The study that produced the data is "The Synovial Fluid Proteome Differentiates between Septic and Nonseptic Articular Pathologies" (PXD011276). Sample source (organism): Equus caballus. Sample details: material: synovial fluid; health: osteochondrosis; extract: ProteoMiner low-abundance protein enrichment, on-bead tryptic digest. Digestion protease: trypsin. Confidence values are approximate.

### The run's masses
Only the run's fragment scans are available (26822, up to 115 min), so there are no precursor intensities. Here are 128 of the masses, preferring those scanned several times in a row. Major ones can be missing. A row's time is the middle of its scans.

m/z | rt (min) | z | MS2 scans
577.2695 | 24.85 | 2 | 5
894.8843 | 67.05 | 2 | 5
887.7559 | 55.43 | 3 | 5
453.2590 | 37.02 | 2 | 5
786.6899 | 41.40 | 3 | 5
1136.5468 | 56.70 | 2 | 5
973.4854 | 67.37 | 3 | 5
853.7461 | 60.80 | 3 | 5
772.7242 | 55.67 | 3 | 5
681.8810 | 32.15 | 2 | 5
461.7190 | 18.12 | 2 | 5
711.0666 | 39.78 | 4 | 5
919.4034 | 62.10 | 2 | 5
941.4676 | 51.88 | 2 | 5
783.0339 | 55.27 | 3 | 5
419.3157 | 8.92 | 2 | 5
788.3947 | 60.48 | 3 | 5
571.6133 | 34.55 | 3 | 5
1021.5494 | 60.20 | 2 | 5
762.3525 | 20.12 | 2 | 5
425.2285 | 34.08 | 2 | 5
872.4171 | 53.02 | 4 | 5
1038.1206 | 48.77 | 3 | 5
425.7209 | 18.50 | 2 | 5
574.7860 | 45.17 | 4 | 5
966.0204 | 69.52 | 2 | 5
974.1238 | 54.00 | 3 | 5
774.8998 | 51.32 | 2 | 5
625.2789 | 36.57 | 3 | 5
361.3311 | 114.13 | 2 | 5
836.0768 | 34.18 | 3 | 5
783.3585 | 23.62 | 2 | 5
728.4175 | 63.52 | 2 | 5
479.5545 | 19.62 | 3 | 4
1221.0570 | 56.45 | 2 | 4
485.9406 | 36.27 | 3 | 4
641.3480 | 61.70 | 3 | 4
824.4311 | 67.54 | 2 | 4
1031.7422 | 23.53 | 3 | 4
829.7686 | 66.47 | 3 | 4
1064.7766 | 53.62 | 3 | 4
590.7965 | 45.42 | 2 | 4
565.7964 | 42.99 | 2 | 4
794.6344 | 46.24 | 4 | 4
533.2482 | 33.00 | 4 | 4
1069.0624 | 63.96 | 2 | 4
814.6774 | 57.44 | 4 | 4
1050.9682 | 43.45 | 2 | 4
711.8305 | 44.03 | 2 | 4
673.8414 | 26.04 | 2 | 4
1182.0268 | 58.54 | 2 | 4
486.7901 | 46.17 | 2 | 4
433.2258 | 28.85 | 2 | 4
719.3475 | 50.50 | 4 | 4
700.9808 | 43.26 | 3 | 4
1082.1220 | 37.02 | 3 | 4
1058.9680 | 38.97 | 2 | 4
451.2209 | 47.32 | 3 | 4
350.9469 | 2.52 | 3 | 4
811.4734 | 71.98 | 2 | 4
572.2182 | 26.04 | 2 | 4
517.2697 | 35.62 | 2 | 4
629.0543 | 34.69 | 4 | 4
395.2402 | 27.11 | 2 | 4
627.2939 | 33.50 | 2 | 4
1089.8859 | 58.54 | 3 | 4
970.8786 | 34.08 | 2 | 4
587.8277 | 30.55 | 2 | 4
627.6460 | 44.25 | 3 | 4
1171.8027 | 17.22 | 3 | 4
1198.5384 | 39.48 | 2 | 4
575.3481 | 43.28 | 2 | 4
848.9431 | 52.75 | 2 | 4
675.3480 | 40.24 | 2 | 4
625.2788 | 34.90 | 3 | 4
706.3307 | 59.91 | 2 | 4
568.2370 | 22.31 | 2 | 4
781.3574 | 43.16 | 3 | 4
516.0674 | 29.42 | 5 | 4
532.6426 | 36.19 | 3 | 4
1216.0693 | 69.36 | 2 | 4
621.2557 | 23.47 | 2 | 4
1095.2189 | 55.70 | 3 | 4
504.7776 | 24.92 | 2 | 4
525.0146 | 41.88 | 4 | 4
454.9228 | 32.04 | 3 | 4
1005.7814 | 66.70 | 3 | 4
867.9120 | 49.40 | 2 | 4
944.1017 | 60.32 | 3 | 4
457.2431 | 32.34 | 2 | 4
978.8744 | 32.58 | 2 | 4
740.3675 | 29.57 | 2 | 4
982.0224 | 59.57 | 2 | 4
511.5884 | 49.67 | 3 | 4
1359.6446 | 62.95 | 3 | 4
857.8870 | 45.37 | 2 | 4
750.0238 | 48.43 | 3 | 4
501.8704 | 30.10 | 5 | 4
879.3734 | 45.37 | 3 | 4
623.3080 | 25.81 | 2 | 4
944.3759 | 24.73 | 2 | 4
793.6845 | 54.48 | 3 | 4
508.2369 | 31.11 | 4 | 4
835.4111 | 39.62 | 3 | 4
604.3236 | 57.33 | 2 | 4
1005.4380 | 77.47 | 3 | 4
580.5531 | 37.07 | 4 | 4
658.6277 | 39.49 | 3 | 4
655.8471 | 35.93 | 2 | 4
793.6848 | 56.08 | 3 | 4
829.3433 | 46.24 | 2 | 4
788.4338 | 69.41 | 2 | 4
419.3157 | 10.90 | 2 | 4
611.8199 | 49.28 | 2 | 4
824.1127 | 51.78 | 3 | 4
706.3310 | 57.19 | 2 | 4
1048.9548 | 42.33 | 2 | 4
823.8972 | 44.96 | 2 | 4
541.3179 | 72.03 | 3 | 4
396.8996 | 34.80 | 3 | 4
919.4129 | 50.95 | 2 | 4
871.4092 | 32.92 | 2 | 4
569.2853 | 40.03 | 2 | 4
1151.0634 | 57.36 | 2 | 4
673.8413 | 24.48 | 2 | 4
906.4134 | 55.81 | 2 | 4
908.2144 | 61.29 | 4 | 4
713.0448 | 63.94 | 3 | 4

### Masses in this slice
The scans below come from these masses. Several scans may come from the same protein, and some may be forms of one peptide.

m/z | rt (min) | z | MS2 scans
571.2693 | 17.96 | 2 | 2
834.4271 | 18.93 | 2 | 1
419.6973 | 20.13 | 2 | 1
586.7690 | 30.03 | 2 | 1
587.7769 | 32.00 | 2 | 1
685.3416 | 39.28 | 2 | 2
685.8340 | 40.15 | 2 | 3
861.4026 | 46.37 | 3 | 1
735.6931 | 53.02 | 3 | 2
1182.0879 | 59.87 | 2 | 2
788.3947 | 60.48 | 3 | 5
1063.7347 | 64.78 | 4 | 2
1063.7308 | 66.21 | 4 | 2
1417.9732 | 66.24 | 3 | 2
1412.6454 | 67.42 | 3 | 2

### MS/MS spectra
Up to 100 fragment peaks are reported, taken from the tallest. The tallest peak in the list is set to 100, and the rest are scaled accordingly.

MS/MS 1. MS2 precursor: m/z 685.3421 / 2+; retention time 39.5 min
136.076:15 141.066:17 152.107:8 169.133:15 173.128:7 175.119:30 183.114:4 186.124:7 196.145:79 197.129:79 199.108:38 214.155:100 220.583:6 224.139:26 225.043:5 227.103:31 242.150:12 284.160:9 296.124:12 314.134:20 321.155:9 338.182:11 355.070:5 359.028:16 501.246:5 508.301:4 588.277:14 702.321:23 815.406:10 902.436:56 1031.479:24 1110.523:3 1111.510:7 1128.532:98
Identified fragments: y1 at 175.119, y2 at 338.182, y3 at 501.246, y4 at 588.277, y5 at 702.321, y6 at 815.406, y7 at 902.436, y8 at 1031.479, y9 at 1128.532, b2 at 242.150, y2-NH3 at 321.155, y9-H2O at 1110.523, y9-NH3 at 1111.510, b2-H2O at 224.139, a2 at 214.155, internal PE-CO at 199.108, internal PE at 227.103, internal PES-H2O at 296.124, internal PES at 314.134, immonium Y at 136.076
Hits:
* QLPESLNSYYR (0.99)

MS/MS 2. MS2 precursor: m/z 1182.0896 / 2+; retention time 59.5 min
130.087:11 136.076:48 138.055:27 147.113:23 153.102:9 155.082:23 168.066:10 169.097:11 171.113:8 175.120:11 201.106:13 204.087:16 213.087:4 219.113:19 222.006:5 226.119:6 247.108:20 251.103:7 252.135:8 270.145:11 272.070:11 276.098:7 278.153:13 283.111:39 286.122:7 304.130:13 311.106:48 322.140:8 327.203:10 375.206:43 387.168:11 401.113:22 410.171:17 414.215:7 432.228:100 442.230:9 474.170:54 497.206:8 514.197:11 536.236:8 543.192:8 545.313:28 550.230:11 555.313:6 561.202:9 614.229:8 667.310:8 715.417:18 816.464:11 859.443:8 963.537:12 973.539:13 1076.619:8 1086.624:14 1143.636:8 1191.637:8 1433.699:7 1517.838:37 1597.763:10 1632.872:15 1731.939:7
Identified fragments: y1 at 147.113, y2 at 278.153, y3 at 375.206, y4 at 432.228, y5 at 545.313, y7 at 715.417, y8 at 816.464, y9 at 963.537, y10 at 1076.619, y11 at 1191.637, y14 at 1517.838, y15 at 1632.872, y16 at 1731.939, b2 at 311.106, b3 at 474.170, b4 at 561.202, y1-NH3 at 130.087, y4-H2O at 414.215, b2-CH4SO at 247.108, b3-CH4SO at 410.171, b4-CH4SO at 497.206, b4-H2O at 543.192, b5-H2O at 614.229, b6-CH4SO at 667.310, a2 at 283.111, internal GP at 155.082, internal AV at 171.113, internal DP at 213.087, internal YS at 251.103, internal GPM at 286.122, internal YSA-H2O at 304.130, internal YSA at 322.140, internal PTK at 327.203, internal DPTK at 442.230, internal PTKDI at 555.313, immonium Y at 136.076
Hits:
* M[+15.9949]YYSAVDPTKDIFTGLIGPMK (0.99)

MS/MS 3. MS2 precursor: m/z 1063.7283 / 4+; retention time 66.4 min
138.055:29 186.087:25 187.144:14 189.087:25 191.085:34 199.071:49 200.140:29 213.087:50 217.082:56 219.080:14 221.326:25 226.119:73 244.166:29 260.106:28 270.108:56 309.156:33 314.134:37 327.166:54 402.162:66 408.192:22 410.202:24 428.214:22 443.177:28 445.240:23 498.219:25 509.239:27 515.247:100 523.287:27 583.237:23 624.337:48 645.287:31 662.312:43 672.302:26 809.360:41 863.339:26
Identified fragments: y4 at 408.192, y5 at 509.239, y6 at 672.302, y7 at 809.360, b2 at 217.082, b4 at 402.162, b5 at 515.247, b6 at 662.312, y5-CH4SO at 445.240, b2-H2O at 199.071, b3-H2O at 270.108, b5-NH3 at 498.219, b6-NH3 at 645.287, a2 at 189.087, internal AN at 186.087, internal SM-CO at 191.085, internal PD at 213.087, internal SM at 219.080, internal PQ at 226.119, internal MQ at 260.106, internal PQT-H2O at 309.156, internal PDT at 314.134, internal PQT at 327.166, internal PQTT at 428.214, internal PDTE at 443.177
Hits:
* DTANLFPQTTLTLSMQPDTEGTFDVEC[+57.0215]LTTDHYTGGM[+15.9949]K (0.60)

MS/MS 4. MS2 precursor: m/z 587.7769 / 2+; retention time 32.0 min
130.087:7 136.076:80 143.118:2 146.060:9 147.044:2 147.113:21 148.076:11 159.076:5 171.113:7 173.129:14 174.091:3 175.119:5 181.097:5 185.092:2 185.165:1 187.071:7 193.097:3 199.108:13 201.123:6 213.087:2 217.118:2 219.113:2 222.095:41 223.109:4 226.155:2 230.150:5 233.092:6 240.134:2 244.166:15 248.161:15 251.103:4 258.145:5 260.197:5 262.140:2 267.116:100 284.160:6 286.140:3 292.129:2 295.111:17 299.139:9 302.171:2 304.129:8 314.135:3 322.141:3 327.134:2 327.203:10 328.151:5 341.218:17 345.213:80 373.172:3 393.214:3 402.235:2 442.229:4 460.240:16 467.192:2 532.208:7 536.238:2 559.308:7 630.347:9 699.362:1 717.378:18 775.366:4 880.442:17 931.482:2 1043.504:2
Identified fragments: y1 at 147.113, y2 at 248.161, y3 at 345.213, y4 at 460.240, y5 at 559.308, y6 at 630.347, y7 at 717.378, y8 at 880.442, y9 at 1043.504, b2 at 295.111, y1-NH3 at 130.087, y2-H2O at 230.150, y3-H2O at 327.203, y4-H2O at 442.229, y7-H2O at 699.362, a2 at 267.116, internal AV-CO at 143.118, internal SA at 159.076, internal AV at 171.113, internal PT-H2O at 181.097, internal DP-CO at 185.092, internal PT at 199.108, internal DP at 213.087, internal YS-CO at 223.109, internal YS-H2O at 233.092, internal SAV-H2O at 240.134, internal YS at 251.103, internal SAV at 258.145, internal AVD at 286.140, internal YY-CO at 299.139, internal YSA-H2O at 304.129, internal DPT at 314.135, internal YSA at 322.141, internal YY at 327.134, internal SAVD at 373.172, immonium Y at 136.076
Hits:
* MYYSAVDPTK (0.99)

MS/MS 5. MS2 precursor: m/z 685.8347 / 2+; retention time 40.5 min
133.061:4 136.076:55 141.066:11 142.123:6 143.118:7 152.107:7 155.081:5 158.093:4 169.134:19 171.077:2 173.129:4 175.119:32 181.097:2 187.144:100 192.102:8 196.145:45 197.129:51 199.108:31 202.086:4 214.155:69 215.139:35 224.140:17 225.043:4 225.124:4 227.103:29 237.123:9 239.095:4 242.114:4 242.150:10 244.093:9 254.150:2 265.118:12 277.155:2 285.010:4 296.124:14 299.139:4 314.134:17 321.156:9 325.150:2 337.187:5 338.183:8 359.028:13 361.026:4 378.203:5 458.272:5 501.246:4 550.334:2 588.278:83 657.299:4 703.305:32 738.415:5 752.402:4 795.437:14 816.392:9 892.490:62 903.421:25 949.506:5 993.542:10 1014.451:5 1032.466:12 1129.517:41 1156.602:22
Relative to scan 1, this peptide measures about 0.99 Da heavier. Recurring here: scan 1's b2, y1, y2, y3 and y4. Shifted by that mass: that scan's y5 to 703.305, y6 to 816.392, y7 to 903.421, y8 to 1032.466, y9 to 1129.517.
Identified fragments: y1 at 175.119, y2 at 338.183, y3 at 501.246, y4 at 588.278, y5 at 703.305, y6 at 816.392, y7 at 903.421, y8 at 1032.466, y9 at 1129.517, b2 at 242.150, y1-NH3 at 158.093, y2-NH3 at 321.156, y8-H2O at 1014.451, b2-H2O at 224.140, b2-NH3 at 225.124, a2 at 214.155, internal PE-CO at 199.108, internal PE at 227.103, internal PES-H2O at 296.124, internal PES at 314.134, immonium Y at 136.076
Hits:
* QLPESLN[+0.9840]SYYR (0.99)

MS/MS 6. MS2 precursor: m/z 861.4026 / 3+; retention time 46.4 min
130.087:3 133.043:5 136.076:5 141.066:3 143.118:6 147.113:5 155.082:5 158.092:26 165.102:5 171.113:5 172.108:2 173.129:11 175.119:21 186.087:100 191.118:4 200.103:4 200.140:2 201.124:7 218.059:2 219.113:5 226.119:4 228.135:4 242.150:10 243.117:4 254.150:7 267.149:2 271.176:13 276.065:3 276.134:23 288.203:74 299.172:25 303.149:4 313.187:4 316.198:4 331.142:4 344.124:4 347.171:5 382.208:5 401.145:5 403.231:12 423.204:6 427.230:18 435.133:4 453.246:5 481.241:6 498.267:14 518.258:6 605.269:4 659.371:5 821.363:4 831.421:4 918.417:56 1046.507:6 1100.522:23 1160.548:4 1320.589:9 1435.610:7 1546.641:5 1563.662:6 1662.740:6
Identified fragments: y1 at 175.119, y2 at 288.203, y3 at 403.231, y4 at 518.258, y7 at 821.363, y8 at 918.417, y9 at 1046.507, y10 at 1160.548, y11 at 1320.589, y12 at 1435.610, y13 at 1563.662, y14 at 1662.740, b2 at 186.087, b3 at 299.172, b4 at 427.230, b5 at 498.267, y13-NH3 at 1546.641, b5-NH3 at 481.241, a2 at 158.092, a3 at 271.176, internal GL-CO at 143.118, internal GL at 171.113, internal QA-CO at 172.108, internal AF-CO at 191.118, internal QA at 200.103, internal QV-CO at 200.140, internal AF at 219.113, internal QV at 228.135, internal LQ at 242.150, internal DC[+57.0215] at 276.065, internal FQ at 276.134, internal LQA at 313.187, internal QAF at 347.171, internal FFQ at 423.204, immonium C(cam) at 133.043
Hits:
* [+57.0215]-AGLQAFFQVQDC[+57.0215]NKPSSEDDIR (0.75)

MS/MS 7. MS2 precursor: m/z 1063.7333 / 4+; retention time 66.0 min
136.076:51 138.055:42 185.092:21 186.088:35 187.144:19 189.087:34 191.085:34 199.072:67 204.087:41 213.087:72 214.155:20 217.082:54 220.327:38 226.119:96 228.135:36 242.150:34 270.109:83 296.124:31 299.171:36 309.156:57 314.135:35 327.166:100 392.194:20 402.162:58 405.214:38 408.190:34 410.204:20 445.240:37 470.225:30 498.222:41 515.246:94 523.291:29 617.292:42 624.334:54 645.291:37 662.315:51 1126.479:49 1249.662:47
Identified fragments: y4 at 408.190, y10 at 1126.479, b2 at 217.082, b4 at 402.162, b5 at 515.246, b6 at 662.315, y5-CH4SO at 445.240, b2-H2O at 199.072, b3-H2O at 270.109, b5-NH3 at 498.222, b6-NH3 at 645.291, a2 at 189.087, internal PDT-H2O at 296.124, internal ANL at 299.171, internal PQT-H2O at 309.156, internal PDT at 314.135, internal PQT at 327.166, immonium Y at 136.076
Hits:
* DTANLFPQTTLTLSMQPDTEGTFDVEC[+57.0215]LTTDHYTGGM[+15.9949]K (0.55)

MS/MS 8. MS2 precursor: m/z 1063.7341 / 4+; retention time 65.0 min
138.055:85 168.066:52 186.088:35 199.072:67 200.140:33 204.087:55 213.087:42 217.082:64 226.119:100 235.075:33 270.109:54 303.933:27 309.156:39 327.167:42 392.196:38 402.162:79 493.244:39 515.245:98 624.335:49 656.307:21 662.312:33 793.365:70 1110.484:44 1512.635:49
Identified fragments: y4 at 392.196, y5 at 493.244, y6 at 656.307, y7 at 793.365, y10 at 1110.484, y13 at 1512.635, b2 at 217.082, b4 at 402.162, b5 at 515.245, b6 at 662.312, b2-H2O at 199.072, b3-H2O at 270.109, internal AN at 186.088, internal PD at 213.087, internal PQ at 226.119, internal SM[+15.9949] at 235.075, internal PQT-H2O at 309.156, internal PQT at 327.167
Hits:
* DTANLFPQTTLTLSM[+15.9949]QPDTEGTFDVEC[+57.0215]LTTDHYTGGMK (0.90)

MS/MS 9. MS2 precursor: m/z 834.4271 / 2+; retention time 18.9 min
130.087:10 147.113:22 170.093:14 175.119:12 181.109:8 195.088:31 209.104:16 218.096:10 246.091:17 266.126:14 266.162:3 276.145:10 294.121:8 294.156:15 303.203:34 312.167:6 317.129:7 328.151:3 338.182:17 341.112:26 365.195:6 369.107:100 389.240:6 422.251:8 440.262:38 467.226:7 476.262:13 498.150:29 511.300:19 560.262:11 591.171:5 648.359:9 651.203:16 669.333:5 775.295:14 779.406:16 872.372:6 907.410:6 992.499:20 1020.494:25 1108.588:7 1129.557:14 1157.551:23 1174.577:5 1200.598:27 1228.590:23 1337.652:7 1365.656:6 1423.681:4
Identified fragments: y1 at 147.113, y3 at 303.203, y4 at 440.262, y5 at 511.300, y6 at 648.359, y10 at 1108.588, b2 at 246.091, b3 at 317.129, b5 at 560.262, b8 at 907.410, b9 at 1020.494, b10 at 1157.551, b11 at 1228.590, b12 at 1365.656, y1-NH3 at 130.087, y4-H2O at 422.251, a2 at 218.096, a9 at 992.499, a10 at 1129.557, a11 at 1200.598, a12 at 1337.652, internal AHG at 266.126, internal HGV at 294.156, internal SIH at 338.182, internal AHGV at 365.195, internal PYSIHA at 669.333
Hits:
* NMASRPYSIHAHGVK (0.99)

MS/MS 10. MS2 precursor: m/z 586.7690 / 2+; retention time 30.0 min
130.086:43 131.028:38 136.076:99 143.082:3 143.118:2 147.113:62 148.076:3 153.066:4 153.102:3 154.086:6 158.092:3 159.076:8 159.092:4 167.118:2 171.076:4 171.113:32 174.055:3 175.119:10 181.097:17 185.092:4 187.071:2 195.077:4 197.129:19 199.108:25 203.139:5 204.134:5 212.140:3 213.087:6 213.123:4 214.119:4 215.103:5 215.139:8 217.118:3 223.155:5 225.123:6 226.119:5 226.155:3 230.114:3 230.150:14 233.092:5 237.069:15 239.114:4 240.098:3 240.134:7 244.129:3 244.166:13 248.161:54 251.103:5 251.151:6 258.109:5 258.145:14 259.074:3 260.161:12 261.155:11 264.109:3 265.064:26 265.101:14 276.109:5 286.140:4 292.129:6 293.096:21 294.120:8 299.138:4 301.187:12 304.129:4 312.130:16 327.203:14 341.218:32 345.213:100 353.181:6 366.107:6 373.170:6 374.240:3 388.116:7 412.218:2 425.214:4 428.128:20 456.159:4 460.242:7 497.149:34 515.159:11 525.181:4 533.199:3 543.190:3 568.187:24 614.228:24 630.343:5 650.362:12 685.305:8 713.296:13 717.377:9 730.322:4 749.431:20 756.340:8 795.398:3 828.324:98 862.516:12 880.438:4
Identified fragments: no ion series assigned
Hits: unidentified

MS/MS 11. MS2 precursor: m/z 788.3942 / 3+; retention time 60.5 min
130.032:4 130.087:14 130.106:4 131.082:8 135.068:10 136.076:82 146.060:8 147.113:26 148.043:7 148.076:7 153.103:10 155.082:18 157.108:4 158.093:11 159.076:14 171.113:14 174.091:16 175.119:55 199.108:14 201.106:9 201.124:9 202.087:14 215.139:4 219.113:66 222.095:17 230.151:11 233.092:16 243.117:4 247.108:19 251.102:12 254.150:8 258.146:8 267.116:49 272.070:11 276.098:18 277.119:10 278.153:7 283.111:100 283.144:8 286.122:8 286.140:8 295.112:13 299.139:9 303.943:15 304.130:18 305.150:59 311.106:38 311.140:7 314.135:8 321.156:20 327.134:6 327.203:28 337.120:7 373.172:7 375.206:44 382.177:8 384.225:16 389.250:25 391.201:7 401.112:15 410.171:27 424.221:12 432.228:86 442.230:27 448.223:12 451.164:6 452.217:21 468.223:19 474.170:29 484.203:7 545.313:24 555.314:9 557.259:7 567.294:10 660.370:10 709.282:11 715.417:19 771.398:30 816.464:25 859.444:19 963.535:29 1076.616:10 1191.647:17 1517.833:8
The same neutral mass as scan 2, in a different charge state. Shared peaks include scan 2's y4, y5, y7, y8, y9, y10, y11 and y14.
Identified fragments: y1 at 147.113, y2 at 278.153, y3 at 375.206, y4 at 432.228, y5 at 545.313, y7 at 715.417, y8 at 816.464, y9 at 963.535, y10 at 1076.616, y11 at 1191.647, y12^2 at 660.370, y14 at 1517.833, b2 at 311.106, b3 at 474.170, y1-NH3 at 130.087, b2-CH4SO at 247.108, b3-CH4SO at 410.171, a2 at 283.111, internal SAV at 258.146, internal GPM at 286.122, internal AVD at 286.140, internal DPT at 314.135, internal PTK at 327.203, internal SAVD at 373.172, internal DPTK at 442.230, internal PTKDI at 555.314, immonium Y at 136.076
Hits:
* M[+15.9949]YYSAVDPTKDIFTGLIGPMK (0.99)

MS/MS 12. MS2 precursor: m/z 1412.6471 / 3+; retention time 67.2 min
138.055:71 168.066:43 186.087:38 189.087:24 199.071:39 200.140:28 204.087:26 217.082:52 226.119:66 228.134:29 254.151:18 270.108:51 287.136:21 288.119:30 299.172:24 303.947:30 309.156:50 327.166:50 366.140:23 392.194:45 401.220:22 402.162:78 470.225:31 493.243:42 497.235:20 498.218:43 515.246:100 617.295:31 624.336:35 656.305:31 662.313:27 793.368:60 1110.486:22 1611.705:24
Compared with scan 8, the neutral mass is about 15.99 Da lighter. Recurring here: scan 8's b4, b5, b6, y4, y5, y6, y7 and y10.
Identified fragments: y4 at 392.194, y5 at 493.243, y6 at 656.305, y7 at 793.368, y10 at 1110.486, y14 at 1611.705, b2 at 217.082, b3 at 288.119, b4 at 402.162, b5 at 515.246, b6 at 662.313, b2-H2O at 199.071, b3-H2O at 270.108, b5-H2O at 497.235, b5-NH3 at 498.218, a2 at 189.087, internal AN at 186.087, internal NL-CO at 200.140, internal PQ at 226.119, internal NL at 228.134, internal TAN at 287.136, internal ANL at 299.172, internal PQT-H2O at 309.156, internal PQT at 327.166
Hits:
* DTANLFPQTTLTLSMQPDTEGTFDVEC[+57.0215]LTTDHYTGGMK (0.90)

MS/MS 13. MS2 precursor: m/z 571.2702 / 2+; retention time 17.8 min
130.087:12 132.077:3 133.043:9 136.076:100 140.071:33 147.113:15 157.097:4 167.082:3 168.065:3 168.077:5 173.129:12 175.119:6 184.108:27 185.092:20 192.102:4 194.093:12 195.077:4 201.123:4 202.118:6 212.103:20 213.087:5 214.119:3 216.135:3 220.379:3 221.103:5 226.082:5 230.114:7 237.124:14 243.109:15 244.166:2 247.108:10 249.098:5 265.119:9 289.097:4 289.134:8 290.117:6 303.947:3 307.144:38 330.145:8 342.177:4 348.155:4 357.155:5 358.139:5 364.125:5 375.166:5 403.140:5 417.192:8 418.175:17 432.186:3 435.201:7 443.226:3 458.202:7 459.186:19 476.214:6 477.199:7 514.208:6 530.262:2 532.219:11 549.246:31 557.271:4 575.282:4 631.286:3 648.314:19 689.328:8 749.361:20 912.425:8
Identified fragments: y1 at 147.113, y2 at 307.144, y3 at 435.201, y4 at 549.246, y5 at 648.314, y6 at 749.361, y7 at 912.425, b2 at 230.114, y1-NH3 at 130.087, y2-H2O at 289.134, y2-NH3 at 290.117, y3-H2O at 417.192, y3-NH3 at 418.175, y4-NH3 at 532.219, y5-NH3 at 631.286, b2-H2O at 212.103, b2-NH3 at 213.087, b3-H2O at 375.166, b4-H2O at 476.214, b4-NH3 at 477.199, b5-H2O at 575.282, b6-H2O at 689.328, a2 at 202.118, internal TV-CO at 173.129, internal TV at 201.123, internal VN at 214.119, internal TY-CO at 237.124, internal NQ at 243.109, internal TY-H2O at 247.108, internal TY at 265.119, internal QC[+57.0215] at 289.097, internal VNQ at 342.177, internal NQC[+57.0215] at 403.140, internal TVNQ at 443.226, immonium C(cam) at 133.043, immonium Y at 136.076
Hits:
* QTYTVNQC[+57.0215]K (0.99)

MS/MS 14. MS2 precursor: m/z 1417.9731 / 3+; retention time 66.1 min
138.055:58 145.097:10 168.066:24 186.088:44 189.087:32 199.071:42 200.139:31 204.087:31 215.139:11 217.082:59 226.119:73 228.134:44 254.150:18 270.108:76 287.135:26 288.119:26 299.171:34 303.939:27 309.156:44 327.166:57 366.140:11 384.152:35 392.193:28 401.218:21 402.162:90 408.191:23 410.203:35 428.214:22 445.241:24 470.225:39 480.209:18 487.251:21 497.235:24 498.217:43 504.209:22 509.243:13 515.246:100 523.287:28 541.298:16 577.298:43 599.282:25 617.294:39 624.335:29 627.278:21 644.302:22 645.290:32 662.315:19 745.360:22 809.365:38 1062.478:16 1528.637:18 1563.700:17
Same neutral mass as scan 8, in a different charge state. A modification may sit on another residue here, which would move the fragments between the two sites. Recurring here: that scan's b2, b4, b5 and b6.
Identified fragments: y4 at 408.191, y5 at 509.243, y7 at 809.365, y13 at 1528.637, b2 at 217.082, b3 at 288.119, b4 at 402.162, b5 at 515.246, b6 at 662.315, y5-CH4SO at 445.241, y7-CH4SO at 745.360, y10-CH4SO at 1062.478, b2-H2O at 199.071, b3-H2O at 270.108, b4-H2O at 384.152, b5-H2O at 497.235, b5-NH3 at 498.217, b6-H2O at 644.302, b6-NH3 at 645.290, a2 at 189.087, a5 at 487.251, internal AN at 186.088, internal NL-CO at 200.139, internal TL at 215.139, internal PQ at 226.119, internal NL at 228.134, internal TAN at 287.135, internal ANL at 299.171, internal PQT-H2O at 309.156, internal PQT at 327.166, internal PQTT at 428.214, internal EC[+57.0215]LT at 504.209, internal PQTTL at 541.298
Hits:
* DTANLFPQTTLTLSMQPDTEGTFDVEC[+57.0215]LTTDHYTGGM[+15.9949]K (0.60)

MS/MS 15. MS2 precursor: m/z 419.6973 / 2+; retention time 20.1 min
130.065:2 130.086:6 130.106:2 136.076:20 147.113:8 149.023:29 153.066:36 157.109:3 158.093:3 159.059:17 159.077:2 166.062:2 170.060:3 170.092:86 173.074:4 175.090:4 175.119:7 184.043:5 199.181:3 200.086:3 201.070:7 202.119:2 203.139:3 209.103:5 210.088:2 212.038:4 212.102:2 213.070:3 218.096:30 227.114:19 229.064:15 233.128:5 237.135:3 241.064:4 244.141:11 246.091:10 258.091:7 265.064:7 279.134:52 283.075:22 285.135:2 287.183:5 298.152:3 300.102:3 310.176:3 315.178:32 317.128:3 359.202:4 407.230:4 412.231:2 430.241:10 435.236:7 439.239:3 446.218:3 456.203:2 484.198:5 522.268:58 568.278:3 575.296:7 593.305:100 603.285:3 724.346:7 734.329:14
Relative to scan 9, this peptide measures about 829.46 Da lighter. Shared peaks include scan 9's b2 and b3. Shifted by that mass: that scan's y10 to 279.134 (y2 here).
Identified fragments: y2 at 279.134, y3 at 435.236, y4 at 522.268, y5 at 593.305, y6 at 724.346, b2 at 246.091, b3 at 317.128, y5-H2O at 575.296, b2-NH3 at 229.064, b3-NH3 at 300.102, a2 at 218.096, internal AS at 159.077, internal SR at 244.141, internal ASR at 315.178, internal ASRP at 412.231, internal MASR at 446.218, immonium Y at 136.076
Hits:
* NMASRPY (0.98)

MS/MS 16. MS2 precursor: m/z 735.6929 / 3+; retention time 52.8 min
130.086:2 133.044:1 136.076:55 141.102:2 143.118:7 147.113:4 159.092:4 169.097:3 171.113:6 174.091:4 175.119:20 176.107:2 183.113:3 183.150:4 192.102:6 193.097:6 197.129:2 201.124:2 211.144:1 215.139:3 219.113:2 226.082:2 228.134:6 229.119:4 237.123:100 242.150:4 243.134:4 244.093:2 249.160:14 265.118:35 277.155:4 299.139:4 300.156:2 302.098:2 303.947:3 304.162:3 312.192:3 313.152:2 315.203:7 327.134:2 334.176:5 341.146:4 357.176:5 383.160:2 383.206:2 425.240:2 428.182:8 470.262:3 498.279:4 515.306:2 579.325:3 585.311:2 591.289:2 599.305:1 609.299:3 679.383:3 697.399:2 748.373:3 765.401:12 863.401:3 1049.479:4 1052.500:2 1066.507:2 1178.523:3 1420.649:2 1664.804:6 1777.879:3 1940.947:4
Identified fragments: y1 at 175.119, y4 at 515.306, y6 at 765.401, y6^2 at 383.206, y8 at 1066.507, y14 at 1664.804, y15 at 1777.879, y16 at 1940.947, b2 at 265.118, b3 at 428.182, y4-NH3 at 498.279, y5-NH3 at 585.311, y6-NH3 at 748.373, y7-NH3 at 863.401, y8-NH3 at 1049.479, y9-NH3 at 1178.523, y11-NH3 at 1420.649, a2 at 237.123, internal IG-CO at 143.118, internal IG at 171.113, internal VE-CO at 201.124, internal EL-CO at 215.139, internal GAV at 228.134, internal VE at 229.119, internal IGA at 242.150, internal EL at 243.134, internal YI-CO at 249.160, internal YI at 277.155, internal YY-CO at 299.139, internal AVE at 300.156, internal YY at 327.134, internal YIG at 334.176, internal GAVE at 357.176, immonium Y at 136.076, immonium W at 159.092
Hits:
* TYYIGAVELEWDYSPSRR (0.90)

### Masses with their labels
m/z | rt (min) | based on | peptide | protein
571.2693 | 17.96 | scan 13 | QTYTVNQC[+57.0215]K | Ceruloplasmin (F6PQ46)
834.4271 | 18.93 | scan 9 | NMASRPYSIHAHGVK | Ceruloplasmin (F6PQ46)
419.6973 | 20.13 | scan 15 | NMASRPY | Ceruloplasmin (F6PQ46)
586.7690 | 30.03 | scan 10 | unlabelled | -
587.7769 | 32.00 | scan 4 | MYYSAVDPTK | Ceruloplasmin (F6PQ46)
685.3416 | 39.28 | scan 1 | QLPESLNSYYR | Ceruloplasmin (F6PQ46)
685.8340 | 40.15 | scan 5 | QLPESLN[+0.9840]SYYR | Ceruloplasmin (F6PQ46)
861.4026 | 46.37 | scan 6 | [+57.0215]-AGLQAFFQVQDC[+57.0215]NKPSSEDDIR (uncertain) | Ceruloplasmin (F6PQ46), if the peptide is right
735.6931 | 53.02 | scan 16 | TYYIGAVELEWDYSPSRR | Ceruloplasmin (F6PQ46)
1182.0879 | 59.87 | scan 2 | M[+15.9949]YYSAVDPTKDIFTGLIGPMK | Ceruloplasmin (F6PQ46)
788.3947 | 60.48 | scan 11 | M[+15.9949]YYSAVDPTKDIFTGLIGPMK | Ceruloplasmin (F6PQ46)
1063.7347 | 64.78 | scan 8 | DTANLFPQTTLTLSM[+15.9949]QPDTEGTFDVEC[+57.0215]LTTDHYTGGMK | Ceruloplasmin (F6PQ46)
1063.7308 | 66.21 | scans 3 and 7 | DTANLFPQTTLTLSMQPDTEGTFDVEC[+57.0215]LTTDHYTGGM[+15.9949]K (uncertain) | Ceruloplasmin (F6PQ46), if the peptide is right
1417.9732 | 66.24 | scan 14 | DTANLFPQTTLTLSMQPDTEGTFDVEC[+57.0215]LTTDHYTGGM[+15.9949]K (uncertain) | Ceruloplasmin (F6PQ46), if the peptide is right
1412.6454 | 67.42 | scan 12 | DTANLFPQTTLTLSMQPDTEGTFDVEC[+57.0215]LTTDHYTGGMK | Ceruloplasmin (F6PQ46)

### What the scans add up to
- Scans 1, 2, 4, 5, 8, 9, 11, 12, 13, 15 and 16: 8 peptides of Ceruloplasmin (CP, F6PQ46). These scans cover residues 537-557, 672-729, 733-750 and 826-840 of its 1066 residues. Scans 3, 6, 7 and 14 may belong here too.